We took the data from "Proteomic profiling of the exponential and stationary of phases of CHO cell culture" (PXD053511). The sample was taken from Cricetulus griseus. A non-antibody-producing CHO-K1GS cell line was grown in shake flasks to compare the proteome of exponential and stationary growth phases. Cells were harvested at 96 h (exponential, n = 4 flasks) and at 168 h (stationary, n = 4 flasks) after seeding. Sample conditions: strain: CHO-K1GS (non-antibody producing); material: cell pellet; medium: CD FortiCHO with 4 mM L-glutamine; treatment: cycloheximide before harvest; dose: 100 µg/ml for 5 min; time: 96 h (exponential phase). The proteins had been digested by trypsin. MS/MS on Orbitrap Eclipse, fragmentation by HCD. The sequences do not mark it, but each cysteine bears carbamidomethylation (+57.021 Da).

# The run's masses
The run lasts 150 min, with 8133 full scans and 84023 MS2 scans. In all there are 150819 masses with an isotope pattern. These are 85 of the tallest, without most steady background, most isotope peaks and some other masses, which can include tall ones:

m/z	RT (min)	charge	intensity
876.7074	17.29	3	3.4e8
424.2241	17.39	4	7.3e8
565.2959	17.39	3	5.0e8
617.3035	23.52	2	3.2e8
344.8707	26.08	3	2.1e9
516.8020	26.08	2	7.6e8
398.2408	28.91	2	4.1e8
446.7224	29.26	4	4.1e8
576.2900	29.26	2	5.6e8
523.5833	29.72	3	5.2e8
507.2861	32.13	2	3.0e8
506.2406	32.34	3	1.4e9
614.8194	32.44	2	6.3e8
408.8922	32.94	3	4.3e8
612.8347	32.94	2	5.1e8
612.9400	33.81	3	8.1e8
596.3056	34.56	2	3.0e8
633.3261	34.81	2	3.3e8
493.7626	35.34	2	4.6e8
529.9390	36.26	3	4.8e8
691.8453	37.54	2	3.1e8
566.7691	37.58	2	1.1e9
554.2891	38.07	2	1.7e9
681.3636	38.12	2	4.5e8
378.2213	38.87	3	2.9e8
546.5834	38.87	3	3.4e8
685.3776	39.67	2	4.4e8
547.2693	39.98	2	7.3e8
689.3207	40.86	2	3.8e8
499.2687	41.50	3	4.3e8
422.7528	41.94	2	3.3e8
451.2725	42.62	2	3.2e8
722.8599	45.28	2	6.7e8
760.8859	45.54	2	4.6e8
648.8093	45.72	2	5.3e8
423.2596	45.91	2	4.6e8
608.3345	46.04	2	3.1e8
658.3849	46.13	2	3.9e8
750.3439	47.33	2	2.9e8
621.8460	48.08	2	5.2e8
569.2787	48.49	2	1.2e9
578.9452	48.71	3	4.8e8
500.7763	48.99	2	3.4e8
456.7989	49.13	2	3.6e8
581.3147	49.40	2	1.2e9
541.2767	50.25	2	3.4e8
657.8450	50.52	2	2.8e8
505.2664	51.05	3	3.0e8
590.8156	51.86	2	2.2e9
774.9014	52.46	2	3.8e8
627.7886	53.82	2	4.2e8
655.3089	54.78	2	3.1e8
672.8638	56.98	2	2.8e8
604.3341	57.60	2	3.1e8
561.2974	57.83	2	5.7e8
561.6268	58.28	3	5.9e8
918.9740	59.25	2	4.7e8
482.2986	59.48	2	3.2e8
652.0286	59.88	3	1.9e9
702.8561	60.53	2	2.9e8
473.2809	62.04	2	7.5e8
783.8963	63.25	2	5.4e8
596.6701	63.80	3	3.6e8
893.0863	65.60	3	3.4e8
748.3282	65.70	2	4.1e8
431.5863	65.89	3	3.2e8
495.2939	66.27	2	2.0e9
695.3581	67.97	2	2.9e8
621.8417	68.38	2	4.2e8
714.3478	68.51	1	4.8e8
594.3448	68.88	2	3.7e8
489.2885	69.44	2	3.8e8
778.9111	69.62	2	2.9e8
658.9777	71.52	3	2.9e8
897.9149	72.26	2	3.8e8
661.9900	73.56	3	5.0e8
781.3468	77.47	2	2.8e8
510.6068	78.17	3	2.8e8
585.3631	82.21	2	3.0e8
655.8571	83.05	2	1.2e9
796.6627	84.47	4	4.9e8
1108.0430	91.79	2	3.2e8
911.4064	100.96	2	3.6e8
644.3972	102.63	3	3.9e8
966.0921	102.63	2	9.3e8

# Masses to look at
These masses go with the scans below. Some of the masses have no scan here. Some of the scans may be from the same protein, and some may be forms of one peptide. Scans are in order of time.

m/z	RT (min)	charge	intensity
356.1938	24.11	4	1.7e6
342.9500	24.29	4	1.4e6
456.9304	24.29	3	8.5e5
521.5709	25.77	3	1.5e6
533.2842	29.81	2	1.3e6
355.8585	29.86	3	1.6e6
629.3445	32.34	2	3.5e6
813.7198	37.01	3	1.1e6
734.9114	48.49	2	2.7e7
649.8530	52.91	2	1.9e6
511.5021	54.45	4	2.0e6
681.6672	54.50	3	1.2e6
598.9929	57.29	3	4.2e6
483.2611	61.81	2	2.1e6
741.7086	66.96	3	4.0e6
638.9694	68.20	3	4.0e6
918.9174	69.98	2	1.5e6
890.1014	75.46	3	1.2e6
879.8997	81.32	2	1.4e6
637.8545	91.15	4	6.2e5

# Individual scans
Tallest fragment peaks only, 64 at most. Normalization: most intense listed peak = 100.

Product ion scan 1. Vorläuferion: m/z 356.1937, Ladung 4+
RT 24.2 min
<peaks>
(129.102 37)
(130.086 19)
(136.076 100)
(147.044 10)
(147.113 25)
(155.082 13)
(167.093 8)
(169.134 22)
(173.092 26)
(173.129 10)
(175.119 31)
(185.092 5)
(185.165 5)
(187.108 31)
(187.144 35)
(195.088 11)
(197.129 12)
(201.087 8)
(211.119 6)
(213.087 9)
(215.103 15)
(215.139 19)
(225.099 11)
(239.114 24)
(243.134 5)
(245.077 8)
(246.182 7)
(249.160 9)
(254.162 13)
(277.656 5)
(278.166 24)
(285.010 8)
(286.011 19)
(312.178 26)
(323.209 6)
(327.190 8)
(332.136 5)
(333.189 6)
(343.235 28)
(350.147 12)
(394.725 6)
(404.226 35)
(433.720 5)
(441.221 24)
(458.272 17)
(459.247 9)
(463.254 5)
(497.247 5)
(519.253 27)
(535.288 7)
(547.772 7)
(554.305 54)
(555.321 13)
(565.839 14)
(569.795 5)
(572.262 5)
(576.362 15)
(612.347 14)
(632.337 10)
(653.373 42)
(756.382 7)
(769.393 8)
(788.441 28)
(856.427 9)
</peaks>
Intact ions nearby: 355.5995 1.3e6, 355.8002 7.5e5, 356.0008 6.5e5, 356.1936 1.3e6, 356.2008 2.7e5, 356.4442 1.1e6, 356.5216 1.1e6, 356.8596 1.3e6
Sequence: LTLTHSHIN[Deamidated]GATR, 0.99
Protein: E3 ubiquitin/ISG15 ligase TRIM25 (I79_003959, G3H1D2)
Fragment matches:
<peaks>
(129.102 37) ?
(130.086 19) ?
(136.076 100) ?
(147.044 10) ?
(147.113 25) ?
(155.082 13) ?
(167.093 8) ?
(169.134 22) ?
(173.092 26) ?
(173.129 10) ?
(175.119 31) y1
(185.092 5) ?
(185.165 5) ?
(187.108 31) ?
(187.144 35) a2
(195.088 11) ?
(197.129 12) b2-H2O
(201.087 8) ?
(211.119 6) ?
(213.087 9) ?
(215.103 15) ?
(215.139 19) b2
(225.099 11) ?
(239.114 24) ?
(243.134 5) ?
(245.077 8) ?
(246.182 7) ?
(249.160 9) ?
(254.162 13) ?
(277.656 5) ?
(278.166 24) ?
(285.010 8) ?
(286.011 19) ?
(312.178 26) ?
(323.209 6) ?
(327.190 8) ?
(332.136 5) ?
(333.189 6) ?
(343.235 28) ?
(350.147 12) ?
(394.725 6) ?
(404.226 35) y4
(433.720 5) ?
(441.221 24) ?
(458.272 17) ?
(459.247 9) ?
(463.254 5) ?
(497.247 5) y9²⁺
(519.253 27) y5
(535.288 7) ?
(547.772 7) y10²⁺
(554.305 54) ?
(555.321 13) ?
(565.839 14) ?
(569.795 5) ?
(572.262 5) ?
(576.362 15) ?
(612.347 14) ?
(632.337 10) y6
(653.373 42) ?
(756.382 7) ?
(769.393 8) y7
(788.441 28) ?
(856.427 9) y8
</peaks>

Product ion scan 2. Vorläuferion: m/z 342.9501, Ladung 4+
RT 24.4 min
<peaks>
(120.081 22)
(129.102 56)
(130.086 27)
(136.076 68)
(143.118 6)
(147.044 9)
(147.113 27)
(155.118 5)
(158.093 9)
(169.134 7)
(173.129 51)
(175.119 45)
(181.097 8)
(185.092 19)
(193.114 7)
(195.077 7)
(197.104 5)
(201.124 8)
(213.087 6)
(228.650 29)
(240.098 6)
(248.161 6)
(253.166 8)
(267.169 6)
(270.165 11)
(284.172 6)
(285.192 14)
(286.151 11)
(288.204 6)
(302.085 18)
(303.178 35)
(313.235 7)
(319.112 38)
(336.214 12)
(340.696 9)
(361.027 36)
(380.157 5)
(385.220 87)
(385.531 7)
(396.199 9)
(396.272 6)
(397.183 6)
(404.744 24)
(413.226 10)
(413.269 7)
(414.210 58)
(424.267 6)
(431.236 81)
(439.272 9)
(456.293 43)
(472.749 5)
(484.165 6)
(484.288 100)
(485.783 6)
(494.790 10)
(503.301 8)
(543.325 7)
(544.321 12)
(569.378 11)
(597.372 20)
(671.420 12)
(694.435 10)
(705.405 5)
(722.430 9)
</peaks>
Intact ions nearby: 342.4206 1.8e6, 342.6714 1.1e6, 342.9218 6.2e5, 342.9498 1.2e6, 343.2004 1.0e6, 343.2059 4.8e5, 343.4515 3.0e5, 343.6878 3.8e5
Sequence: TVYQVRPQLHK, 0.99
Protein: E3 ubiquitin/ISG15 ligase TRIM25 (I79_003959, G3H1D2)
Fragment matches:
<peaks>
(120.081 22) ?
(129.102 56) y1-H2O
(130.086 27) y1-NH3
(136.076 68) immonium Y
(143.118 6) ?
(147.044 9) ?
(147.113 27) y1
(155.118 5) ?
(158.093 9) ?
(169.134 7) ?
(173.129 51) a2
(175.119 45) ?
(181.097 8) ?
(185.092 19) ?
(193.114 7) ?
(195.077 7) ?
(197.104 5) ?
(201.124 8) b2
(213.087 6) ?
(228.650 29) ?
(240.098 6) ?
(248.161 6) ?
(253.166 8) ?
(267.169 6) ?
(270.165 11) ?
(284.172 6) y2
(285.192 14) ?
(286.151 11) ?
(288.204 6) ?
(302.085 18) ?
(303.178 35) y5-NH3²⁺
(313.235 7) ?
(319.112 38) ?
(336.214 12) ?
(340.696 9) ?
(361.027 36) ?
(380.157 5) ?
(385.220 87) ?
(385.531 7) ?
(396.199 9) ?
(396.272 6) ?
(397.183 6) ?
(404.744 24) ?
(413.226 10) ?
(413.269 7) ?
(414.210 58) ?
(424.267 6) ?
(431.236 81) ?
(439.272 9) y7²⁺
(456.293 43) ?
(472.749 5) ?
(484.165 6) ?
(484.288 100) ?
(485.783 6) ?
(494.790 10) y8-NH3²⁺
(503.301 8) y8²⁺
(543.325 7) ?
(544.321 12) ?
(569.378 11) ?
(597.372 20) ?
(671.420 12) ?
(694.435 10) ?
(705.405 5) ?
(722.430 9) ?
</peaks>

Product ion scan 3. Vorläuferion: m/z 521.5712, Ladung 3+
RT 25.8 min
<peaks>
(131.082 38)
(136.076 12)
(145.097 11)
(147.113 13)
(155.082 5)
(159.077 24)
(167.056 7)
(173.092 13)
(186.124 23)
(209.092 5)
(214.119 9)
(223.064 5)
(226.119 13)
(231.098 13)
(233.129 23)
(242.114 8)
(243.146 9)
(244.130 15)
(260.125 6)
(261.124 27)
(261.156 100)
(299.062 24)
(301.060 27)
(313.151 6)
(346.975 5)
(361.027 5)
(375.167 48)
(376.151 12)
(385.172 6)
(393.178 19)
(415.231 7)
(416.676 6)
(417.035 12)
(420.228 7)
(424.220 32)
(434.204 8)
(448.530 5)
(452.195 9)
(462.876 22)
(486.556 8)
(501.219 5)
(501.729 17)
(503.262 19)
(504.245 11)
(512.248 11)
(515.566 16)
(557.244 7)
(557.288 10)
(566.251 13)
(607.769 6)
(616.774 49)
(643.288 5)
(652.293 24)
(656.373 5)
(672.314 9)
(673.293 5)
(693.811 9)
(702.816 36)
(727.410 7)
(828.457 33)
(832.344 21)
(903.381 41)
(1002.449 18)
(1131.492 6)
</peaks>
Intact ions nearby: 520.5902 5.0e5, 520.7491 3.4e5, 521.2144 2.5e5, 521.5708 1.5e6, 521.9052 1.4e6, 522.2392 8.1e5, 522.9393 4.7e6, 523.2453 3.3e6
Sequence: SATATEVACDHCLK, 0.99
Protein: E3 ubiquitin/ISG15 ligase TRIM25 (I79_003959, G3H1D2)
Fragment matches:
<peaks>
(131.082 38) a2
(136.076 12) ?
(145.097 11) ?
(147.113 13) y1
(155.082 5) ?
(159.077 24) b2
(167.056 7) ?
(173.092 13) ?
(186.124 23) ?
(209.092 5) ?
(214.119 9) ?
(223.064 5) ?
(226.119 13) internal ATA-H2O
(231.098 13) ?
(233.129 23) ?
(242.114 8) b3-H2O
(243.146 9) ?
(244.130 15) internal ATA
(260.125 6) b3
(261.124 27) ?
(261.156 100) ?
(299.062 24) ?
(301.060 27) ?
(313.151 6) b4-H2O
(346.975 5) ?
(361.027 5) ?
(375.167 48) ?
(376.151 12) ?
(385.172 6) ?
(393.178 19) ?
(415.231 7) ?
(416.676 6) y6²⁺
(417.035 12) ?
(420.228 7) y3
(424.220 32) ?
(434.204 8) ?
(448.530 5) ?
(452.195 9) y7²⁺
(462.876 22) ?
(486.556 8) ?
(501.219 5) ?
(501.729 17) y8²⁺
(503.262 19) ?
(504.245 11) ?
(512.248 11) ?
(515.566 16) parent-H2O³⁺
(557.244 7) y9-H2O²⁺
(557.288 10) y4
(566.251 13) y9²⁺
(607.769 6) y10-H2O²⁺
(616.774 49) y10²⁺
(643.288 5) y11-H2O²⁺
(652.293 24) y11²⁺
(656.373 5) ?
(672.314 9) y5
(673.293 5) ?
(693.811 9) y12-H2O²⁺
(702.816 36) y12²⁺
(727.410 7) ?
(828.457 33) ?
(832.344 21) y6
(903.381 41) y7
(1002.449 18) y8
(1131.492 6) y9
</peaks>
Looks chimeric with: NVTAIQGPGGK/2 at m/z 521.29, with b2 214.119, y3 261.156, y5 415.231, y7 656.373, y8 727.410, y9 828.457

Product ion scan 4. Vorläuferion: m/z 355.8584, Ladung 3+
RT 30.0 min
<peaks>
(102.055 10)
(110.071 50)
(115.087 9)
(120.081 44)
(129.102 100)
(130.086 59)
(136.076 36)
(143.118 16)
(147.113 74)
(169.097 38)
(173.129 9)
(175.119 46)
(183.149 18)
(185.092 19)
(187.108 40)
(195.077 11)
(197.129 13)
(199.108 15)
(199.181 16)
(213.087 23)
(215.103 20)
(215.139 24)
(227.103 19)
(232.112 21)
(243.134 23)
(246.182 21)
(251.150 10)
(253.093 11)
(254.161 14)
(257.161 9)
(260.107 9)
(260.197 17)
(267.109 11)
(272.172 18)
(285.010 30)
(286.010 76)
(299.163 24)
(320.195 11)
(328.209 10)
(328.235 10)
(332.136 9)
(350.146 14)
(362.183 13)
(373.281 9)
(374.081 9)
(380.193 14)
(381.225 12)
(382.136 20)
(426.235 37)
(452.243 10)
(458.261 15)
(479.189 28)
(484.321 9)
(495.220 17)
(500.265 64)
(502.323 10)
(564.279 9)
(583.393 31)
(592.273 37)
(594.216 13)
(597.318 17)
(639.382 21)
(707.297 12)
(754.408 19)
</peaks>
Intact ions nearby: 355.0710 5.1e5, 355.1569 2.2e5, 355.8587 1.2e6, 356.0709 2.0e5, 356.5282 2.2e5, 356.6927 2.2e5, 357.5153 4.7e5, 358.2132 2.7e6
Sequence: VDPDHELIK, 0.99
Protein: E3 ubiquitin/ISG15 ligase TRIM25 (I79_003959, G3H1D2)
Fragment matches:
<peaks>
(102.055 10) immonium E
(110.071 50) immonium H
(115.087 9) ?
(120.081 44) ?
(129.102 100) y1-H2O
(130.086 59) y1-NH3
(136.076 36) ?
(143.118 16) ?
(147.113 74) y1
(169.097 38) ?
(173.129 9) ?
(175.119 46) ?
(183.149 18) ?
(185.092 19) ?
(187.108 40) a2
(195.077 11) ?
(197.129 13) ?
(199.108 15) ?
(199.181 16) ?
(213.087 23) ?
(215.103 20) b2
(215.139 24) ?
(227.103 19) ?
(232.112 21) ?
(243.134 23) ?
(246.182 21) ?
(251.150 10) ?
(253.093 11) ?
(254.161 14) ?
(257.161 9) ?
(260.107 9) ?
(260.197 17) y2
(267.109 11) ?
(272.172 18) ?
(285.010 30) ?
(286.010 76) ?
(299.163 24) ?
(320.195 11) y5²⁺
(328.209 10) ?
(328.235 10) ?
(332.136 9) ?
(350.146 14) internal PDH
(362.183 13) internal HEL-H2O
(373.281 9) y3
(374.081 9) ?
(380.193 14) internal HEL
(381.225 12) ?
(382.136 20) internal DHE
(426.235 37) y7²⁺
(452.243 10) ?
(458.261 15) ?
(479.189 28) internal PDHE
(484.321 9) ?
(495.220 17) internal DHEL
(500.265 64) ?
(502.323 10) y4
(564.279 9) ?
(583.393 31) ?
(592.273 37) internal PDHEL
(594.216 13) ?
(597.318 17) ?
(639.382 21) y5
(707.297 12) ?
(754.408 19) y6
</peaks>

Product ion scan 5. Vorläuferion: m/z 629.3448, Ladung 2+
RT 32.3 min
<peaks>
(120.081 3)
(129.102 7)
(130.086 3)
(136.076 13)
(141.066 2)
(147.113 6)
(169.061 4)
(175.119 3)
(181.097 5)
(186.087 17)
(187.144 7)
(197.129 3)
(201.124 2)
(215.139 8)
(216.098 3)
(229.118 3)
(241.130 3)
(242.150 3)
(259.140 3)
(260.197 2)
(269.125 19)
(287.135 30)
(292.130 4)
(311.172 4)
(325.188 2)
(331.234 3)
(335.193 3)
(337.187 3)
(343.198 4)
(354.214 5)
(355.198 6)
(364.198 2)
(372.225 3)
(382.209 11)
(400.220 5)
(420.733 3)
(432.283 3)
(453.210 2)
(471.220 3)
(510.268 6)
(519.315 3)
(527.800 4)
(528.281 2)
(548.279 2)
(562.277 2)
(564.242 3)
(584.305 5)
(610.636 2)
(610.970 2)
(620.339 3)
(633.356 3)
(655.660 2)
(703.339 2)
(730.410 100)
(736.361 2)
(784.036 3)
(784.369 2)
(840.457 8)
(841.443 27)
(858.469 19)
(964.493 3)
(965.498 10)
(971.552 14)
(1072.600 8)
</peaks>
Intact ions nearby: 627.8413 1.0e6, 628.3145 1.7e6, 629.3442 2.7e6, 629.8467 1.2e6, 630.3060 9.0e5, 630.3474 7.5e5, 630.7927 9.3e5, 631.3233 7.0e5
Sequence: ANTLQPNSTALK, 0.99
Protein: E3 ubiquitin/ISG15 ligase TRIM25 (I79_003959, G3H1D2)
Fragment matches:
<peaks>
(120.081 3) ?
(129.102 7) y1-H2O
(130.086 3) y1-NH3
(136.076 13) ?
(141.066 2) ?
(147.113 6) y1
(169.061 4) b2-NH3
(175.119 3) ?
(181.097 5) ?
(186.087 17) b2
(187.144 7) internal TL-CO
(197.129 3) internal TL-H2O
(201.124 2) ?
(215.139 8) internal TL
(216.098 3) internal NT
(229.118 3) ?
(241.130 3) ?
(242.150 3) internal LQ
(259.140 3) a3
(260.197 2) y2
(269.125 19) b3-H2O
(287.135 30) b3
(292.130 4) ?
(311.172 4) ?
(325.188 2) internal TLQ-H2O
(331.234 3) y3
(335.193 3) ?
(337.187 3) ?
(343.198 4) internal TLQ
(354.214 5) ?
(355.198 6) ?
(364.198 2) ?
(372.225 3) a4
(382.209 11) b4-H2O
(400.220 5) b4
(420.733 3) y8-H2O²⁺
(432.283 3) y4
(453.210 2) ?
(471.220 3) internal PNSTA
(510.268 6) b5-H2O
(519.315 3) y5
(527.800 4) y10-H2O²⁺
(528.281 2) b5
(548.279 2) ?
(562.277 2) ?
(564.242 3) ?
(584.305 5) internal PNSTAL
(610.636 2) ?
(610.970 2) ?
(620.339 3) parent-H2O²⁺
(633.356 3) y6
(655.660 2) ?
(703.339 2) ?
(730.410 100) y7
(736.361 2) ?
(784.036 3) ?
(784.369 2) ?
(840.457 8) y8-H2O
(841.443 27) y8-NH3
(858.469 19) y8
(964.493 3) ?
(965.498 10) ?
(971.552 14) y9
(1072.600 8) y10
</peaks>

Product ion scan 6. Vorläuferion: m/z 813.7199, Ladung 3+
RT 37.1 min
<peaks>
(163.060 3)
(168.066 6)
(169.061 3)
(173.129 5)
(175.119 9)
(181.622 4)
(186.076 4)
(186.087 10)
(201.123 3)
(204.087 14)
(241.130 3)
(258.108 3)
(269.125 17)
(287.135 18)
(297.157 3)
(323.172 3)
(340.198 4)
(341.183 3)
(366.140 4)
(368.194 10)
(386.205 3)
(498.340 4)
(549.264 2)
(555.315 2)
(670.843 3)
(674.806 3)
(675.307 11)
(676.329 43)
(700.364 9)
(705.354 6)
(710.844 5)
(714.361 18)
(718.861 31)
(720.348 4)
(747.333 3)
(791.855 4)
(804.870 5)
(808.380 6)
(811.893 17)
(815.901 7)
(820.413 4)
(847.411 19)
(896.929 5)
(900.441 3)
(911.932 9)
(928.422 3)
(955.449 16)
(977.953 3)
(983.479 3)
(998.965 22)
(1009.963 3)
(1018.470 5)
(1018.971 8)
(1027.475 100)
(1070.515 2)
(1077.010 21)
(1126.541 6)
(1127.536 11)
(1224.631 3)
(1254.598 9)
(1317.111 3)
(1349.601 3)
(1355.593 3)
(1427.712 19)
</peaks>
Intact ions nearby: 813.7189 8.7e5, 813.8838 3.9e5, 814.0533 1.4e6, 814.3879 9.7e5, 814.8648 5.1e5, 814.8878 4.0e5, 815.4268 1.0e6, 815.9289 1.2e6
Sequence: ANTVGSSEAGEPGRPEAEPGELER, 0.99
Protein: Myosin phosphatase Rho-interacting protein (Mprip, A0A9J7GDH0)
Fragment matches:
<peaks>
(163.060 3) ?
(168.066 6) ?
(169.061 3) b2-NH3
(173.129 5) internal TV-CO
(175.119 9) y1
(181.622 4) ?
(186.076 4) ?
(186.087 10) b2
(201.123 3) internal TV
(204.087 14) ?
(241.130 3) ?
(258.108 3) internal EAG
(269.125 17) b3-H2O
(287.135 18) b3
(297.157 3) ?
(323.172 3) ?
(340.198 4) ?
(341.183 3) ?
(366.140 4) ?
(368.194 10) b4-H2O
(386.205 3) b4
(498.340 4) ?
(549.264 2) ?
(555.315 2) ?
(670.843 3) ?
(674.806 3) ?
(675.307 11) ?
(676.329 43) ?
(700.364 9) y6
(705.354 6) ?
(710.844 5) ?
(714.361 18) ?
(718.861 31) y13²⁺
(720.348 4) ?
(747.333 3) ?
(791.855 4) ?
(804.870 5) ?
(808.380 6) ?
(811.893 17) y15²⁺
(815.901 7) ?
(820.413 4) ?
(847.411 19) y16²⁺
(896.929 5) ?
(900.441 3) y8
(911.932 9) y17²⁺
(928.422 3) ?
(955.449 16) y18²⁺
(977.953 3) ?
(983.479 3) ?
(998.965 22) y19²⁺
(1009.963 3) ?
(1018.470 5) y20-H2O²⁺
(1018.971 8) y20-NH3²⁺
(1027.475 100) y20²⁺
(1070.515 2) ?
(1077.010 21) y21²⁺
(1126.541 6) y10
(1127.536 11) y22²⁺
(1224.631 3) ?
(1254.598 9) ?
(1317.111 3) ?
(1349.601 3) ?
(1355.593 3) ?
(1427.712 19) ?
</peaks>
Looks chimeric with: STSPPSSYTAVESTGR/2 at m/z 813.89, with y5 549.264, y8 820.413, y9 983.479, y10 1070.515, y12 1254.598

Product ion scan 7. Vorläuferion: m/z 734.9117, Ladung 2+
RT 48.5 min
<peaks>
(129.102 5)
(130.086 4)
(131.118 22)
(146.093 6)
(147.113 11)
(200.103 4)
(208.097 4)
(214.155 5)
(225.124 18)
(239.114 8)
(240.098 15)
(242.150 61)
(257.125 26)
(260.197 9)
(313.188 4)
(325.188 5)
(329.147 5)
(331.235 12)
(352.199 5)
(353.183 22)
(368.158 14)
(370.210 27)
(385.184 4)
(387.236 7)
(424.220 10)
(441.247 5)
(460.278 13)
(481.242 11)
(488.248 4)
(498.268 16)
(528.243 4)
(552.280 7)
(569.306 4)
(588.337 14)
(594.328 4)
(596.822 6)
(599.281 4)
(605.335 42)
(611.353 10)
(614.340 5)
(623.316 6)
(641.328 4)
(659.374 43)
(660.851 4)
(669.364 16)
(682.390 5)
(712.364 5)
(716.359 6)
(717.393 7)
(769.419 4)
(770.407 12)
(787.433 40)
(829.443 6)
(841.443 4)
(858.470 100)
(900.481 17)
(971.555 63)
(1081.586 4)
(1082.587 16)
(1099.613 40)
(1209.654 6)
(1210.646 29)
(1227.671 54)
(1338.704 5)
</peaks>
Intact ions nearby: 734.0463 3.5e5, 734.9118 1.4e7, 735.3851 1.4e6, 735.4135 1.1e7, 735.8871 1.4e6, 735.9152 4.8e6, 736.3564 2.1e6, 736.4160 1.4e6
Sequence: LQQQLAQAQEALK, 0.99
Protein: Transducin beta-like protein 2 (Tbl2, A0A3L7HMJ0)
Fragment matches:
<peaks>
(129.102 5) y1-H2O
(130.086 4) y1-NH3
(131.118 22) ?
(146.093 6) ?
(147.113 11) y1
(200.103 4) internal AQ
(208.097 4) ?
(214.155 5) a2
(225.124 18) b2-NH3
(239.114 8) ?
(240.098 15) ?
(242.150 61) b2
(257.125 26) internal QQ
(260.197 9) y2
(313.188 4) internal QLA
(325.188 5) ?
(329.147 5) internal AQE
(331.235 12) y3
(352.199 5) b3-H2O
(353.183 22) b3-NH3
(368.158 14) ?
(370.210 27) b3
(385.184 4) internal QQQ
(387.236 7) ?
(424.220 10) ?
(441.247 5) internal QQLA
(460.278 13) y4
(481.242 11) b4-NH3
(488.248 4) ?
(498.268 16) b4
(528.243 4) ?
(552.280 7) ?
(569.306 4) ?
(588.337 14) y5
(594.328 4) b5-NH3
(596.822 6) ?
(599.281 4) ?
(605.335 42) y11-H2O²⁺
(611.353 10) b5
(614.340 5) y11²⁺
(623.316 6) ?
(641.328 4) ?
(659.374 43) y6
(660.851 4) ?
(669.364 16) y12-H2O²⁺
(682.390 5) b6
(712.364 5) ?
(716.359 6) ?
(717.393 7) ?
(769.419 4) y7-H2O
(770.407 12) y7-NH3
(787.433 40) y7
(829.443 6) ?
(841.443 4) y8-NH3
(858.470 100) y8
(900.481 17) ?
(971.555 63) y9
(1081.586 4) ?
(1082.587 16) y10-NH3
(1099.613 40) y10
(1209.654 6) y11-H2O
(1210.646 29) y11-NH3
(1227.671 54) y11
(1338.704 5) y12-NH3
</peaks>

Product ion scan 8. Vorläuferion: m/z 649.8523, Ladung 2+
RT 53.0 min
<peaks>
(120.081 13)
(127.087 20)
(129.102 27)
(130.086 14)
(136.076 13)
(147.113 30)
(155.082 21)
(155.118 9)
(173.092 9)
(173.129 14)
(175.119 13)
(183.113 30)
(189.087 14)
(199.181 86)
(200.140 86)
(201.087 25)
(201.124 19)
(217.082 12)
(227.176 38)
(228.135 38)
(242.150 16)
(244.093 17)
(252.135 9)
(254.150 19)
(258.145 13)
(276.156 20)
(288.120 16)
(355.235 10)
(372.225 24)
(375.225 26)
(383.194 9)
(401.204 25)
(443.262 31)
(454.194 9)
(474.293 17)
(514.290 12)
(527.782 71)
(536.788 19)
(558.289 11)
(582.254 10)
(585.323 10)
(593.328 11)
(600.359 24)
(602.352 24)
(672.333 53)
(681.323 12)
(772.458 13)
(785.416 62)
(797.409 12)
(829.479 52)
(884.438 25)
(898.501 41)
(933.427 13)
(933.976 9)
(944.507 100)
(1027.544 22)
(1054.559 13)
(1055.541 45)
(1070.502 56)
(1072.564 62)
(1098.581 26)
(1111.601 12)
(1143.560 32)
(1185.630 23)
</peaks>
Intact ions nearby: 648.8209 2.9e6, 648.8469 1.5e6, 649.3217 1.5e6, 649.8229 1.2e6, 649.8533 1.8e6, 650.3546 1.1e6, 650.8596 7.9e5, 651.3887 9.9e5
Sequence: LSAELLNDGPAAK, 0.99
Protein: E3 ubiquitin/ISG15 ligase TRIM25 (I79_003959, G3H1D2)
Fragment matches:
<peaks>
(120.081 13) ?
(127.087 20) ?
(129.102 27) y1-H2O
(130.086 14) y1-NH3
(136.076 13) ?
(147.113 30) y1
(155.082 21) ?
(155.118 9) ?
(173.092 9) ?
(173.129 14) a2
(175.119 13) ?
(183.113 30) b2-H2O
(189.087 14) ?
(199.181 86) ?
(200.140 86) y2-H2O
(201.087 25) ?
(201.124 19) b2
(217.082 12) ?
(227.176 38) ?
(228.135 38) ?
(242.150 16) ?
(244.093 17) ?
(252.135 9) ?
(254.150 19) b3-H2O
(258.145 13) ?
(276.156 20) ?
(288.120 16) internal SAE
(355.235 10) ?
(372.225 24) ?
(375.225 26) ?
(383.194 9) b4-H2O
(401.204 25) b4
(443.262 31) y5
(454.194 9) ?
(474.293 17) ?
(514.290 12) b5
(527.782 71) ?
(536.788 19) ?
(558.289 11) y6
(582.254 10) ?
(585.323 10) ?
(593.328 11) ?
(600.359 24) ?
(602.352 24) ?
(672.333 53) y7
(681.323 12) ?
(772.458 13) ?
(785.416 62) y8
(797.409 12) ?
(829.479 52) ?
(884.438 25) ?
(898.501 41) y9
(933.427 13) ?
(933.976 9) ?
(944.507 100) ?
(1027.544 22) y10
(1054.559 13) ?
(1055.541 45) ?
(1070.502 56) ?
(1072.564 62) ?
(1098.581 26) y11
(1111.601 12) ?
(1143.560 32) ?
(1185.630 23) ?
</peaks>
Looks chimeric with: ILQDGGLQVVEK/2 at m/z 649.87, with b2 227.176, y2 276.156, b3 355.235, y3 375.225, y4 474.293, y5 602.352, y7 772.458, y8 829.479, y9 944.507, y10 1072.564

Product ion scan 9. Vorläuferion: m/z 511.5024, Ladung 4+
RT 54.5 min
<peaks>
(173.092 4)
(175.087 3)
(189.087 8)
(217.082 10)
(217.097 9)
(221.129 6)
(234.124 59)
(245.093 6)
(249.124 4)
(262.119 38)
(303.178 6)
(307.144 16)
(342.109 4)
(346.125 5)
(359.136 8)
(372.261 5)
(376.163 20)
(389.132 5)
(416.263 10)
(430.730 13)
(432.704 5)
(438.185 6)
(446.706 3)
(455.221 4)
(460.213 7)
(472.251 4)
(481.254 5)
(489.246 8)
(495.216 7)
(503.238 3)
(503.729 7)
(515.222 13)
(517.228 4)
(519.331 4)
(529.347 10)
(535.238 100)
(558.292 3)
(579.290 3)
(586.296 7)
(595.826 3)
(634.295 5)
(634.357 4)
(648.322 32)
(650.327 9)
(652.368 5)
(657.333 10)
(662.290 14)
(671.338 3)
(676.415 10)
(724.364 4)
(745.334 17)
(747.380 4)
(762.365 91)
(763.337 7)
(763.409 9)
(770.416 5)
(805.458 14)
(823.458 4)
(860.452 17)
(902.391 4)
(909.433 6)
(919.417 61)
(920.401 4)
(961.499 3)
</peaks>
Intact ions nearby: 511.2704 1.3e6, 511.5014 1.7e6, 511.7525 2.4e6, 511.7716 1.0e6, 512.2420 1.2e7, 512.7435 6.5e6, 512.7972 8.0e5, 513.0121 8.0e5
Sequence: REDGGFTFTATPEDFPKK, 0.99
Protein: Transducin beta-like protein 2 (Tbl2, A0A3L7HMJ0)
Fragment matches:
<peaks>
(173.092 4) ?
(175.087 3) ?
(189.087 8) ?
(217.082 10) ?
(217.097 9) ?
(221.129 6) ?
(234.124 59) ?
(245.093 6) ?
(249.124 4) ?
(262.119 38) ?
(303.178 6) ?
(307.144 16) ?
(342.109 4) ?
(346.125 5) ?
(359.136 8) ?
(372.261 5) y3
(376.163 20) ?
(389.132 5) ?
(416.263 10) ?
(430.730 13) y7²⁺
(432.704 5) ?
(438.185 6) ?
(446.706 3) b8-H2O²⁺
(455.221 4) ?
(460.213 7) ?
(472.251 4) y8-H2O²⁺
(481.254 5) y8²⁺
(489.246 8) ?
(495.216 7) ?
(503.238 3) ?
(503.729 7) ?
(515.222 13) b5
(517.228 4) ?
(519.331 4) y4
(529.347 10) ?
(535.238 100) ?
(558.292 3) y10-H2O²⁺
(579.290 3) ?
(586.296 7) ?
(595.826 3) ?
(634.295 5) a6
(634.357 4) y5
(648.322 32) ?
(650.327 9) ?
(652.368 5) ?
(657.333 10) ?
(662.290 14) b6
(671.338 3) ?
(676.415 10) ?
(724.364 4) ?
(745.334 17) b7-H2O
(747.380 4) ?
(762.365 91) ?
(763.337 7) b7
(763.409 9) ?
(770.416 5) ?
(805.458 14) ?
(823.458 4) ?
(860.452 17) y7
(902.391 4) ?
(909.433 6) ?
(919.417 61) ?
(920.401 4) ?
(961.499 3) y8
</peaks>
Looks chimeric with: NFNLPMCK/2 at m/z 512.24, with b2 262.119, y2 307.144, b3 376.163, y3 438.185, b4 489.246, y4 535.238, b5 586.296, y5 648.322, y6 762.365, y7 909.433

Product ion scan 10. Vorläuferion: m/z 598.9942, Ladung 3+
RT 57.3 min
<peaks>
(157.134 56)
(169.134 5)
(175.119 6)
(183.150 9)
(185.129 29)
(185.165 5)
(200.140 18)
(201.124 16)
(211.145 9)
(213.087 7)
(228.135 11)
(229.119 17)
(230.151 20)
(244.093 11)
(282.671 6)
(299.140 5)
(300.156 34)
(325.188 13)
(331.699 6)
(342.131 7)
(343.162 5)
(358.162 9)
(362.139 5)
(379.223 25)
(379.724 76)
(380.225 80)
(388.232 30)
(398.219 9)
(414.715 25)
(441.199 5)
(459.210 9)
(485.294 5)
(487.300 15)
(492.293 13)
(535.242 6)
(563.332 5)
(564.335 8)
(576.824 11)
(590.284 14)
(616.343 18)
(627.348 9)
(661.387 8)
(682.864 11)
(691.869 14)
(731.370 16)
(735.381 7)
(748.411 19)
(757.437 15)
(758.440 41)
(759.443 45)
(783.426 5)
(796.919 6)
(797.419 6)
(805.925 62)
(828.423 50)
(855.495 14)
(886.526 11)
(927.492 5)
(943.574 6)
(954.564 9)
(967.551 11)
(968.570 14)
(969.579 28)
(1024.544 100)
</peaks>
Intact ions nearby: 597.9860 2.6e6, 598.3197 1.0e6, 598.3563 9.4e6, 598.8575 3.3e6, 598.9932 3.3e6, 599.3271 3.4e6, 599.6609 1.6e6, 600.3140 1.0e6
Sequence: ALDLETKPVPDEVGVGR, 0.99
Protein: E3 ubiquitin/ISG15 ligase TRIM25 (I79_003959, G3H1D2)
Fragment matches:
<peaks>
(157.134 56) a2
(169.134 5) ?
(175.119 6) y1
(183.150 9) ?
(185.129 29) b2
(185.165 5) ?
(200.140 18) ?
(201.124 16) internal LD-CO
(211.145 9) ?
(213.087 7) internal PD
(228.135 11) ?
(229.119 17) internal LD
(230.151 20) internal TK
(244.093 11) ?
(282.671 6) ?
(299.140 5) ?
(300.156 34) b3
(325.188 13) ?
(331.699 6) ?
(342.131 7) internal PDE
(343.162 5) ?
(358.162 9) internal DLE
(362.139 5) ?
(379.223 25) ?
(379.724 76) ?
(380.225 80) ?
(388.232 30) y4
(398.219 9) ?
(414.715 25) y8²⁺
(441.199 5) internal VPDE
(459.210 9) internal DLET
(485.294 5) ?
(487.300 15) y5
(492.293 13) ?
(535.242 6) ?
(563.332 5) ?
(564.335 8) ?
(576.824 11) y11²⁺
(590.284 14) ?
(616.343 18) y6
(627.348 9) y12²⁺
(661.387 8) ?
(682.864 11) y13-H2O²⁺
(691.869 14) y13²⁺
(731.370 16) y7
(735.381 7) ?
(748.411 19) y14²⁺
(757.437 15) ?
(758.440 41) ?
(759.443 45) ?
(783.426 5) ?
(796.919 6) y15-H2O²⁺
(797.419 6) y15-NH3²⁺
(805.925 62) y15²⁺
(828.423 50) y8
(855.495 14) ?
(886.526 11) ?
(927.492 5) y9
(943.574 6) ?
(954.564 9) ?
(967.551 11) b9
(968.570 14) ?
(969.579 28) ?
(1024.544 100) y10
</peaks>

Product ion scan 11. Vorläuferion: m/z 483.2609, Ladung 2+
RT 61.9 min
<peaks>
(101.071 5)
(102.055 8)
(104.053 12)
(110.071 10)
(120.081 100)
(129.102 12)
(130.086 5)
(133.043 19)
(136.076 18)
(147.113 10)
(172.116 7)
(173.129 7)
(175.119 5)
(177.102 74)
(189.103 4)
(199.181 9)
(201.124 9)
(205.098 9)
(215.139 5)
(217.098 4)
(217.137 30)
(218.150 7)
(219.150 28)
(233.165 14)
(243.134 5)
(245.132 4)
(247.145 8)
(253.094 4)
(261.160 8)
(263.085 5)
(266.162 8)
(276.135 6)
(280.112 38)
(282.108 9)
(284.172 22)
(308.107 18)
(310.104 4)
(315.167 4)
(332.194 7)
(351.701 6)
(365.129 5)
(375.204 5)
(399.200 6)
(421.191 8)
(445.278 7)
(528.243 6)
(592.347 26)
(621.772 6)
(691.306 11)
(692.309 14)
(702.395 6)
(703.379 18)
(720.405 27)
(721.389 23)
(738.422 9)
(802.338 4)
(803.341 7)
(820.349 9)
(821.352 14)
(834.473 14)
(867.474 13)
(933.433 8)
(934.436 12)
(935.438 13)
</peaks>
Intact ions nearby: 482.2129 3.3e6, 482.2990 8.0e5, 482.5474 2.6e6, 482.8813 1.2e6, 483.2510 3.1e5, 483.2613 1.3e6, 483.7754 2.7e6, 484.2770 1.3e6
Sequence: MLENFLAK, 0.99
Protein: E3 ubiquitin/ISG15 ligase TRIM25 (I79_003959, G3H1D2)
Fragment matches:
<peaks>
(101.071 5) ?
(102.055 8) immonium E
(104.053 12) immonium M
(110.071 10) ?
(120.081 100) immonium F
(129.102 12) y1-H2O
(130.086 5) y1-NH3
(133.043 19) ?
(136.076 18) ?
(147.113 10) y1
(172.116 7) ?
(173.129 7) ?
(175.119 5) ?
(177.102 74) ?
(189.103 4) ?
(199.181 9) ?
(201.124 9) y2-NH3
(205.098 9) ?
(215.139 5) ?
(217.098 4) ?
(217.137 30) a2
(218.150 7) y2
(219.150 28) ?
(233.165 14) ?
(243.134 5) ?
(245.132 4) b2
(247.145 8) ?
(253.094 4) ?
(261.160 8) ?
(263.085 5) ?
(266.162 8) ?
(276.135 6) ?
(280.112 38) ?
(282.108 9) ?
(284.172 22) ?
(308.107 18) ?
(310.104 4) ?
(315.167 4) ?
(332.194 7) ?
(351.701 6) ?
(365.129 5) ?
(375.204 5) internal NFL
(399.200 6) ?
(421.191 8) ?
(445.278 7) ?
(528.243 6) ?
(592.347 26) y5
(621.772 6) ?
(691.306 11) ?
(692.309 14) ?
(702.395 6) ?
(703.379 18) y6-H2O
(720.405 27) ?
(721.389 23) y6
(738.422 9) ?
(802.338 4) ?
(803.341 7) ?
(820.349 9) ?
(821.352 14) ?
(834.473 14) y7
(867.474 13) ?
(933.433 8) ?
(934.436 12) ?
(935.438 13) ?
</peaks>
Looks chimeric with: GFCFLEYEDHK/3 at m/z 482.21, with b2 205.098, y2 284.172, b3 365.129, y3 399.200, y4 528.243, y5 691.306, y6 820.349, y7 933.433

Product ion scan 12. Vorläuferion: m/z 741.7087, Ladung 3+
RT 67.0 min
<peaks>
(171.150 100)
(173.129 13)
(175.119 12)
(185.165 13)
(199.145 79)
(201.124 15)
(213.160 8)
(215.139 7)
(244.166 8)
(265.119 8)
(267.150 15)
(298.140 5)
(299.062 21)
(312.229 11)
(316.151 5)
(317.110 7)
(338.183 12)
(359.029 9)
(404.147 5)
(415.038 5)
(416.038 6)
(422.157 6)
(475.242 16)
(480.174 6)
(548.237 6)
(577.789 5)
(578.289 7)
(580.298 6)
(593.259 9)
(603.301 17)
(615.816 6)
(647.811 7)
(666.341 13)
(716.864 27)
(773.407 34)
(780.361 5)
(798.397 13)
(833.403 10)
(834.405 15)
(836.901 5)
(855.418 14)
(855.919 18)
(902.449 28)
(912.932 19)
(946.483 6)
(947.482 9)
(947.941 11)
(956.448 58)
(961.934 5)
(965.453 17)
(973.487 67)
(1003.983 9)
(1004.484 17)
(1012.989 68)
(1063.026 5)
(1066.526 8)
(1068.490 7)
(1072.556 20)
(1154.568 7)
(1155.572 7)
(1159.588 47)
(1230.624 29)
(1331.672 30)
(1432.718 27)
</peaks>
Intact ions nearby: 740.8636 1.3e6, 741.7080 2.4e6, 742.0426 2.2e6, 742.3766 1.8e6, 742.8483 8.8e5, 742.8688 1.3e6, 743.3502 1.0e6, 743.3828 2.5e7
Sequence: VVLSDNYTTASVAEGLQHYR, 0.99
Protein: E3 ubiquitin/ISG15 ligase TRIM25 (I79_003959, G3H1D2)
Fragment matches:
<peaks>
(171.150 100) a2
(173.129 13) internal LS-CO
(175.119 12) y1
(185.165 13) internal VL-CO
(199.145 79) b2
(201.124 15) internal LS
(213.160 8) internal VL
(215.139 7) ?
(244.166 8) ?
(265.119 8) internal YT
(267.150 15) ?
(298.140 5) internal LSD-H2O
(299.062 21) ?
(312.229 11) b3
(316.151 5) internal LSD
(317.110 7) internal SDN
(338.183 12) y2
(359.029 9) ?
(404.147 5) ?
(415.038 5) ?
(416.038 6) ?
(422.157 6) ?
(475.242 16) y3
(480.174 6) internal SDNY
(548.237 6) ?
(577.789 5) ?
(578.289 7) ?
(580.298 6) y10²⁺
(593.259 9) ?
(603.301 17) y4
(615.816 6) y11²⁺
(647.811 7) ?
(666.341 13) y12²⁺
(716.864 27) y13²⁺
(773.407 34) y6
(780.361 5) ?
(798.397 13) y14²⁺
(833.403 10) ?
(834.405 15) ?
(836.901 5) ?
(855.418 14) y15²⁺
(855.919 18) y15²⁺ 13C
(902.449 28) y7
(912.932 19) y16²⁺
(946.483 6) ?
(947.482 9) ?
(947.941 11) y17-NH3²⁺
(956.448 58) y17²⁺
(961.934 5) ?
(965.453 17) ?
(973.487 67) y8
(1003.983 9) y18-H2O²⁺
(1004.484 17) y18-NH3²⁺
(1012.989 68) y18²⁺
(1063.026 5) ?
(1066.526 8) ?
(1068.490 7) ?
(1072.556 20) y9
(1154.568 7) ?
(1155.572 7) ?
(1159.588 47) y10
(1230.624 29) y11
(1331.672 30) y12
(1432.718 27) y13
</peaks>

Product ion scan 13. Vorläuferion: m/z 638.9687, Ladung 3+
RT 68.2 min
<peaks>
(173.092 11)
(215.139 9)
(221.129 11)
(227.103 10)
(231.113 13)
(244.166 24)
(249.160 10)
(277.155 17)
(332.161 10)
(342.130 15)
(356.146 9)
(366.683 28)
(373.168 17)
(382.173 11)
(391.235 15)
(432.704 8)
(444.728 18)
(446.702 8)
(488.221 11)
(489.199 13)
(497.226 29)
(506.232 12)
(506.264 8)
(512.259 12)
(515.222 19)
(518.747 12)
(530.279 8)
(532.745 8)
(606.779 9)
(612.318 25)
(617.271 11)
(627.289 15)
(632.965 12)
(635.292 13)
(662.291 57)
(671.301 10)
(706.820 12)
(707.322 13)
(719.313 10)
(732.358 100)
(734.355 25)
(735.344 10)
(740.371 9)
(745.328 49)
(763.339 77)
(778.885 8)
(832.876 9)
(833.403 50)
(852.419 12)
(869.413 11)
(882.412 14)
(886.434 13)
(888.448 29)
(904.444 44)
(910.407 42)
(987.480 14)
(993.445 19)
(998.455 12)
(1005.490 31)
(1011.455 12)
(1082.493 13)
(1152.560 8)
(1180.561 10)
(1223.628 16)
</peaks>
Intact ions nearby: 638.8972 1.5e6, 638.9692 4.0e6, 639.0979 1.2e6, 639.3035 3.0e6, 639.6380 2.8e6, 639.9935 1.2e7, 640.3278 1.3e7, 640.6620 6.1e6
Compared with scan 9, this peptide measures about 128.10 Da lighter. Recurring here: that scan's b5, b6 and b7. Moved by the same mass, divided by the ion's charge: that scan's y3 to 244.166 (y2 here), y4 to 391.235 (y3 here), y5 to 506.264 (y4 here), y7 to 732.358 (y6 here), y7²⁺ to 366.683 (y6²⁺ here).
Sequence: REDGGFTFTATPEDFPK, 0.99
Protein: Transducin beta-like protein 2 (Tbl2, A0A3L7HMJ0)
Fragment matches:
<peaks>
(173.092 11) internal TA
(215.139 9) ?
(221.129 11) ?
(227.103 10) internal PE
(231.113 13) ?
(244.166 24) y2
(249.160 10) ?
(277.155 17) ?
(332.161 10) ?
(342.130 15) internal PED
(356.146 9) ?
(366.683 28) y6²⁺
(373.168 17) b7-H2O²⁺
(382.173 11) b7²⁺
(391.235 15) y3
(432.704 8) ?
(444.728 18) ?
(446.702 8) b8-H2O²⁺
(488.221 11) ?
(489.199 13) internal PEDF
(497.226 29) b9-H2O²⁺
(506.232 12) b9²⁺
(506.264 8) y4
(512.259 12) ?
(515.222 19) b5
(518.747 12) ?
(530.279 8) ?
(532.745 8) b10-H2O²⁺
(606.779 9) ?
(612.318 25) ?
(617.271 11) ?
(627.289 15) ?
(632.965 12) parent-H2O³⁺
(635.292 13) ?
(662.291 57) b6
(671.301 10) ?
(706.820 12) ?
(707.322 13) ?
(719.313 10) ?
(732.358 100) y6
(734.355 25) ?
(735.344 10) a7
(740.371 9) ?
(745.328 49) b7-H2O
(763.339 77) b7
(778.885 8) ?
(832.876 9) ?
(833.403 50) y7
(852.419 12) ?
(869.413 11) ?
(882.412 14) a8
(886.434 13) y8-H2O
(888.448 29) ?
(904.444 44) y8
(910.407 42) b8
(987.480 14) y9-H2O
(993.445 19) b9-H2O
(998.455 12) ?
(1005.490 31) y9
(1011.455 12) b9
(1082.493 13) b10
(1152.560 8) y10
(1180.561 10) ?
(1223.628 16) ?
</peaks>
Looks chimeric with: EAGHGTQKEEIPEEELAEDVEEIDHAER/5 at m/z 638.70, with y4 512.259, y5 627.289, y6 740.371, y7 869.413, y8 998.455, b11 1180.561

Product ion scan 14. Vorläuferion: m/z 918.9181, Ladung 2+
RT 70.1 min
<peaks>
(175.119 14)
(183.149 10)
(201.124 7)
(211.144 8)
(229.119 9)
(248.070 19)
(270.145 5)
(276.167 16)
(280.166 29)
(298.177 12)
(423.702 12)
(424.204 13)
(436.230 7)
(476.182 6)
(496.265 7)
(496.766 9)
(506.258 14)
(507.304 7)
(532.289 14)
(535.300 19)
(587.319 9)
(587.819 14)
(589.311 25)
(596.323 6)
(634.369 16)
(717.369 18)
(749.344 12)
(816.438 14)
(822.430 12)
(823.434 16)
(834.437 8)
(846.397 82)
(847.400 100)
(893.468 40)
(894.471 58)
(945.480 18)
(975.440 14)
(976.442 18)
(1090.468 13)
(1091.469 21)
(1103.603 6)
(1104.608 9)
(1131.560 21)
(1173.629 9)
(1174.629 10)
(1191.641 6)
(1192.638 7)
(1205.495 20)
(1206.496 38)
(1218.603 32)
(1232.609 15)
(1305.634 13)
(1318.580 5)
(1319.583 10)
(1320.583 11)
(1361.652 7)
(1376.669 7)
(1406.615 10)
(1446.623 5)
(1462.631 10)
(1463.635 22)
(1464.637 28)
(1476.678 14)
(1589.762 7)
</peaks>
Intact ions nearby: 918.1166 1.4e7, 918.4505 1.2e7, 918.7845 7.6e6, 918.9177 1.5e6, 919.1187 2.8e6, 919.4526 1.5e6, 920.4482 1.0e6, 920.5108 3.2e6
Sequence: SCLDETWEVQGPPYR, 0.99
Protein: E3 ubiquitin/ISG15 ligase TRIM25 (I79_003959, G3H1D2)
Fragment matches:
<peaks>
(175.119 14) y1
(183.149 10) ?
(201.124 7) ?
(211.144 8) ?
(229.119 9) ?
(248.070 19) b2
(270.145 5) ?
(276.167 16) ?
(280.166 29) ?
(298.177 12) ?
(423.702 12) ?
(424.204 13) ?
(436.230 7) ?
(476.182 6) b4
(496.265 7) ?
(496.766 9) ?
(506.258 14) ?
(507.304 7) ?
(532.289 14) y4
(535.300 19) ?
(587.319 9) ?
(587.819 14) ?
(589.311 25) y5
(596.323 6) ?
(634.369 16) ?
(717.369 18) y6
(749.344 12) ?
(816.438 14) y7
(822.430 12) ?
(823.434 16) ?
(834.437 8) ?
(846.397 82) ?
(847.400 100) ?
(893.468 40) ?
(894.471 58) ?
(945.480 18) y8
(975.440 14) ?
(976.442 18) ?
(1090.468 13) ?
(1091.469 21) ?
(1103.603 6) ?
(1104.608 9) ?
(1131.560 21) y9
(1173.629 9) ?
(1174.629 10) ?
(1191.641 6) ?
(1192.638 7) ?
(1205.495 20) ?
(1206.496 38) ?
(1218.603 32) ?
(1232.609 15) y10
(1305.634 13) ?
(1318.580 5) ?
(1319.583 10) ?
(1320.583 11) ?
(1361.652 7) y11
(1376.669 7) ?
(1406.615 10) ?
(1446.623 5) ?
(1462.631 10) ?
(1463.635 22) ?
(1464.637 28) ?
(1476.678 14) y12
(1589.762 7) y13
</peaks>
Looks chimeric with: LGQHVVGMAPLSVGSLDDEPGGETETR/3 at m/z 917.78, with y2 276.167, b4 436.230, y4 506.258, b5 535.300, b6 634.369, y7 749.344, b8 822.430, y8 846.397, b9 893.468, y9 975.440, y10 1090.468, b11 1103.603, y11 1205.495, y12 1318.580, y14 1462.631

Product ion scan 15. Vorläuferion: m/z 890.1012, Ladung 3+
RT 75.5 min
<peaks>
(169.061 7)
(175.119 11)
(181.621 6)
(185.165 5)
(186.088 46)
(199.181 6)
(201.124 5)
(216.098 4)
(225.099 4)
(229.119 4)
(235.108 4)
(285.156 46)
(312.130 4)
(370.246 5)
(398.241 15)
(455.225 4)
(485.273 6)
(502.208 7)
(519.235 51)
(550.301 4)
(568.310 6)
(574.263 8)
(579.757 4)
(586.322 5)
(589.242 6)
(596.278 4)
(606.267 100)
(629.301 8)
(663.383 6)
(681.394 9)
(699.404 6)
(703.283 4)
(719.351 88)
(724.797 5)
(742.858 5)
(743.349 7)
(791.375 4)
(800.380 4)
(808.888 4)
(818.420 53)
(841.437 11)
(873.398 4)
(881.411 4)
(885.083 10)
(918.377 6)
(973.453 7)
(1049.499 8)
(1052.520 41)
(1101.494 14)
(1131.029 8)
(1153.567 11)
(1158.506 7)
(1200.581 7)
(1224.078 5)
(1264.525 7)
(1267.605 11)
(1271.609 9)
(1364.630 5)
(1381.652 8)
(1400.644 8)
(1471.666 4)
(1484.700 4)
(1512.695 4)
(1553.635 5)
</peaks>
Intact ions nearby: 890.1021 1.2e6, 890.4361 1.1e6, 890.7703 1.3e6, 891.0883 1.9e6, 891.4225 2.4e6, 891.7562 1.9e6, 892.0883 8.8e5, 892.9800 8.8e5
Sequence: GQVLSTINTNQMNNTYAVISPCSR, 0.99
Protein: Transducin beta-like protein 2 (Tbl2, A0A3L7HMJ0)
Fragment matches:
<peaks>
(169.061 7) b2-NH3
(175.119 11) y1
(181.621 6) ?
(185.165 5) ?
(186.088 46) b2
(199.181 6) ?
(201.124 5) internal LS
(216.098 4) internal NT
(225.099 4) ?
(229.119 4) ?
(235.108 4) internal YA
(285.156 46) b3
(312.130 4) ?
(370.246 5) a4
(398.241 15) b4
(455.225 4) ?
(485.273 6) b5
(502.208 7) y4-NH3
(519.235 51) y4
(550.301 4) ?
(568.310 6) b6-H2O
(574.263 8) ?
(579.757 4) ?
(586.322 5) b6
(589.242 6) y5-NH3
(596.278 4) ?
(606.267 100) y5
(629.301 8) ?
(663.383 6) ?
(681.394 9) b7-H2O
(699.404 6) b7
(703.283 4) ?
(719.351 88) y6
(724.797 5) ?
(742.858 5) ?
(743.349 7) ?
(791.375 4) ?
(800.380 4) ?
(808.888 4) ?
(818.420 53) y7
(841.437 11) ?
(873.398 4) ?
(881.411 4) ?
(885.083 10) ?
(918.377 6) ?
(973.453 7) ?
(1049.499 8) ?
(1052.520 41) y9
(1101.494 14) ?
(1131.029 8) ?
(1153.567 11) y10
(1158.506 7) ?
(1200.581 7) ?
(1224.078 5) ?
(1264.525 7) ?
(1267.605 11) y11
(1271.609 9) ?
(1364.630 5) y12-NH3
(1381.652 8) y12
(1400.644 8) ?
(1471.666 4) ?
(1484.700 4) ?
(1512.695 4) y13
(1553.635 5) ?
</peaks>
Looks chimeric with: HSSVYPTQEELEAVQNMVSHTER/3 at m/z 891.09, with b2 225.099, b3 312.130, b5 574.263, y5 629.301, y8 973.453, b10 1158.506, y10 1200.581, b13 1471.666

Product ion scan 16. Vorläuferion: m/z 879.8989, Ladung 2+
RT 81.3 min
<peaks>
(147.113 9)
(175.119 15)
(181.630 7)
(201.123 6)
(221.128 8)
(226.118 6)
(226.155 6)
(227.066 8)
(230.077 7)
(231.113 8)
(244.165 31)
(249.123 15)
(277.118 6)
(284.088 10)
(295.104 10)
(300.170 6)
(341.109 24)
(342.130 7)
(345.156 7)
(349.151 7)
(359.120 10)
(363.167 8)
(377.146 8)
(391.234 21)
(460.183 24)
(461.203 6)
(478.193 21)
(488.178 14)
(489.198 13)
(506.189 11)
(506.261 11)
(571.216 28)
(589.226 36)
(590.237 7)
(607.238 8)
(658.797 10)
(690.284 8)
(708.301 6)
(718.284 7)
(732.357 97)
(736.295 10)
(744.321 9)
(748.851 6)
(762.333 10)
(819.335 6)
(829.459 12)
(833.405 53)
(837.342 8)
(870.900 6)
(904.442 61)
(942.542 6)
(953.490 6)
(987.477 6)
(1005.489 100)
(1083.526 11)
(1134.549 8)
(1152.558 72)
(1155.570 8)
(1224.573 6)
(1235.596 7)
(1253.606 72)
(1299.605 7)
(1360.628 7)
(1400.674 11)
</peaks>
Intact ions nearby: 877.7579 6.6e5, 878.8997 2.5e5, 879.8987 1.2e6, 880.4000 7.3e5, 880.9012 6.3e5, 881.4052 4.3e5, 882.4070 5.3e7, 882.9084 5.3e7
Compared with scan 13, this peptide measures about 156.10 Da lighter. Shared peaks include scan 13's y2, y3, y4, y6, y7, y8, y9 and y10. Shifted by that mass: that scan's b5 to 359.120 (b4 here), b6 to 506.189 (b5 here), b7 to 607.238 (b6 here).
Sequence: EDGGFTFTATPEDFPK, 0.99
Protein: Transducin beta-like protein 2 (Tbl2, A0A3L7HMJ0)
Fragment matches:
<peaks>
(147.113 9) y1
(175.119 15) ?
(181.630 7) ?
(201.123 6) ?
(221.128 8) internal FT-CO
(226.118 6) ?
(226.155 6) y2-H2O
(227.066 8) b2-H2O
(230.077 7) internal DGG
(231.113 8) internal FT-H2O
(244.165 31) y2
(249.123 15) internal FT
(277.118 6) ?
(284.088 10) b3-H2O
(295.104 10) ?
(300.170 6) ?
(341.109 24) b4-H2O
(342.130 7) internal PED
(345.156 7) ?
(349.151 7) ?
(359.120 10) b4
(363.167 8) internal GGFT
(377.146 8) internal DGGF
(391.234 21) y3
(460.183 24) ?
(461.203 6) ?
(478.193 21) a5
(488.178 14) b5-H2O
(489.198 13) internal PEDF
(506.189 11) b5
(506.261 11) y4
(571.216 28) ?
(589.226 36) b6-H2O
(590.237 7) ?
(607.238 8) b6
(658.797 10) ?
(690.284 8) ?
(708.301 6) ?
(718.284 7) ?
(732.357 97) y6
(736.295 10) b7-H2O
(744.321 9) ?
(748.851 6) y14-H2O²⁺
(762.333 10) ?
(819.335 6) ?
(829.459 12) ?
(833.405 53) y7
(837.342 8) b8-H2O
(870.900 6) parent-H2O²⁺
(904.442 61) y8
(942.542 6) ?
(953.490 6) ?
(987.477 6) y9-H2O
(1005.489 100) y9
(1083.526 11) ?
(1134.549 8) y10-H2O
(1152.558 72) y10
(1155.570 8) ?
(1224.573 6) ?
(1235.596 7) y11-H2O
(1253.606 72) y11
(1299.605 7) ?
(1360.628 7) ?
(1400.674 11) y12
</peaks>

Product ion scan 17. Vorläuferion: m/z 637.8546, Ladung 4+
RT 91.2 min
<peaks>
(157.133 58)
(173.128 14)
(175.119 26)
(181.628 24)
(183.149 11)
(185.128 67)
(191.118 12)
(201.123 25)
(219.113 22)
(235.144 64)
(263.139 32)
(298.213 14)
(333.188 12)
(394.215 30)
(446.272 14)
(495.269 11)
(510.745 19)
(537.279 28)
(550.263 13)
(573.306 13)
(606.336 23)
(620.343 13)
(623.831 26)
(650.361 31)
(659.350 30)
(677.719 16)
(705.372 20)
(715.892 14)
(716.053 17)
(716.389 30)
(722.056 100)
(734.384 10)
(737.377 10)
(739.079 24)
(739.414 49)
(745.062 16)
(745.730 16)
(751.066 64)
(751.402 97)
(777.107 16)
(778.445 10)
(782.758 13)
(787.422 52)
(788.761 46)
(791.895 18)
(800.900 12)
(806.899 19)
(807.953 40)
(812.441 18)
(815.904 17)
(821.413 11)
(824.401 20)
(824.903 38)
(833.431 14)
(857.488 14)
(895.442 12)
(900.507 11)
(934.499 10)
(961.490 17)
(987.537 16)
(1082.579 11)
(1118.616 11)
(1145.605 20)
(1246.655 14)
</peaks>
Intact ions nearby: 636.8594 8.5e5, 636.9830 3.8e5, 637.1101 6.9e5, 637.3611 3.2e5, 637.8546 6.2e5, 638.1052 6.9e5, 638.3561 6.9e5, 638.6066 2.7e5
Sequence: LALSPDTHVLALATGTSIHLFNTR, 0.99
Protein: Transducin beta-like protein 2 (Tbl2, A0A3L7HMJ0)
Fragment matches:
<peaks>
(157.133 58) a2
(173.128 14) internal LS-CO
(175.119 26) y1
(181.628 24) ?
(183.149 11) ?
(185.128 67) b2
(191.118 12) ?
(201.123 25) internal LS
(219.113 22) ?
(235.144 64) ?
(263.139 32) ?
(298.213 14) b3
(333.188 12) ?
(394.215 30) y6²⁺
(446.272 14) ?
(495.269 11) ?
(510.745 19) ?
(537.279 28) y4
(550.263 13) internal PDTHV
(573.306 13) y10²⁺
(606.336 23) ?
(620.343 13) ?
(623.831 26) y11²⁺
(650.361 31) y5
(659.350 30) y12²⁺
(677.719 16) ?
(705.372 20) ?
(715.892 14) y13²⁺
(716.053 17) ?
(716.389 30) ?
(722.056 100) y20³⁺
(734.384 10) ?
(737.377 10) ?
(739.079 24) ?
(739.414 49) ?
(745.062 16) ?
(745.730 16) ?
(751.066 64) y21³⁺
(751.402 97) y21³⁺ 13C
(777.107 16) ?
(778.445 10) ?
(782.758 13) ?
(787.422 52) y6
(788.761 46) y22³⁺
(791.895 18) ?
(800.900 12) ?
(806.899 19) ?
(807.953 40) y15²⁺
(812.441 18) y23³⁺
(815.904 17) ?
(821.413 11) ?
(824.401 20) ?
(824.903 38) ?
(833.431 14) ?
(857.488 14) y16²⁺
(895.442 12) ?
(900.507 11) y7
(934.499 10) b9
(961.490 17) ?
(987.537 16) y8
(1082.579 11) y20²⁺
(1118.616 11) b11
(1145.605 20) y10
(1246.655 14) y11
</peaks>

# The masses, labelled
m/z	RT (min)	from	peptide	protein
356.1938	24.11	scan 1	LTLTHSHIN[Deamidated]GATR	E3 ubiquitin/ISG15 ligase TRIM25 (G3H1D2)
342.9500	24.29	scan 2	TVYQVRPQLHK	E3 ubiquitin/ISG15 ligase TRIM25 (G3H1D2)
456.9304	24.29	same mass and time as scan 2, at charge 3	TVYQVRPQLHK	E3 ubiquitin/ISG15 ligase TRIM25 (G3H1D2)
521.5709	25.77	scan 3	SATATEVACDHCLK	E3 ubiquitin/ISG15 ligase TRIM25 (G3H1D2)
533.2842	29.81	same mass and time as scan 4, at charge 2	VDPDHELIK	E3 ubiquitin/ISG15 ligase TRIM25 (G3H1D2)
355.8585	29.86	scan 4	VDPDHELIK	E3 ubiquitin/ISG15 ligase TRIM25 (G3H1D2)
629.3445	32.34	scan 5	ANTLQPNSTALK	E3 ubiquitin/ISG15 ligase TRIM25 (G3H1D2)
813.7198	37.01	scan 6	ANTVGSSEAGEPGRPEAEPGELER	Mprip
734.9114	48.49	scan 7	LQQQLAQAQEALK	Tbl2
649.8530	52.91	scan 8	LSAELLNDGPAAK	E3 ubiquitin/ISG15 ligase TRIM25 (G3H1D2)
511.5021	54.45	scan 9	REDGGFTFTATPEDFPKK	Tbl2
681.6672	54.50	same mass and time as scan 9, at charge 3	REDGGFTFTATPEDFPKK	Tbl2
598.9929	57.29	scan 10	ALDLETKPVPDEVGVGR	E3 ubiquitin/ISG15 ligase TRIM25 (G3H1D2)
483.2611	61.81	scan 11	MLENFLAK	E3 ubiquitin/ISG15 ligase TRIM25 (G3H1D2)
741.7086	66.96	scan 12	VVLSDNYTTASVAEGLQHYR	E3 ubiquitin/ISG15 ligase TRIM25 (G3H1D2)
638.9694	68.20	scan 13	REDGGFTFTATPEDFPK	Tbl2
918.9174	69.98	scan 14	SCLDETWEVQGPPYR	E3 ubiquitin/ISG15 ligase TRIM25 (G3H1D2)
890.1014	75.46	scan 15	GQVLSTINTNQMNNTYAVISPCSR	Tbl2
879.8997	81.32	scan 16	EDGGFTFTATPEDFPK	Tbl2
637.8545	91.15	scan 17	LALSPDTHVLALATGTSIHLFNTR	Tbl2

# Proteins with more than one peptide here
- Scans 1, 2, 3, 4, 5, 8, 10, 11, 12 and 14: 10 peptides of E3 ubiquitin/ISG15 ligase TRIM25 (I79_003959, G3H1D2). These scans cover residues 145-161, 273-285, 582-596, 602-612, 642-655, 749-761, 792-800, 870-881, 884-891 and 914-933 of its 1075 residues.
- Scans 7, 9, 13, 15, 16 and 17: 6 peptides of Transducin beta-like protein 2 (Tbl2, A0A3L7HMJ0). These scans cover residues 166-183, 216-239, 333-356 and 424-436 of its 443 residues.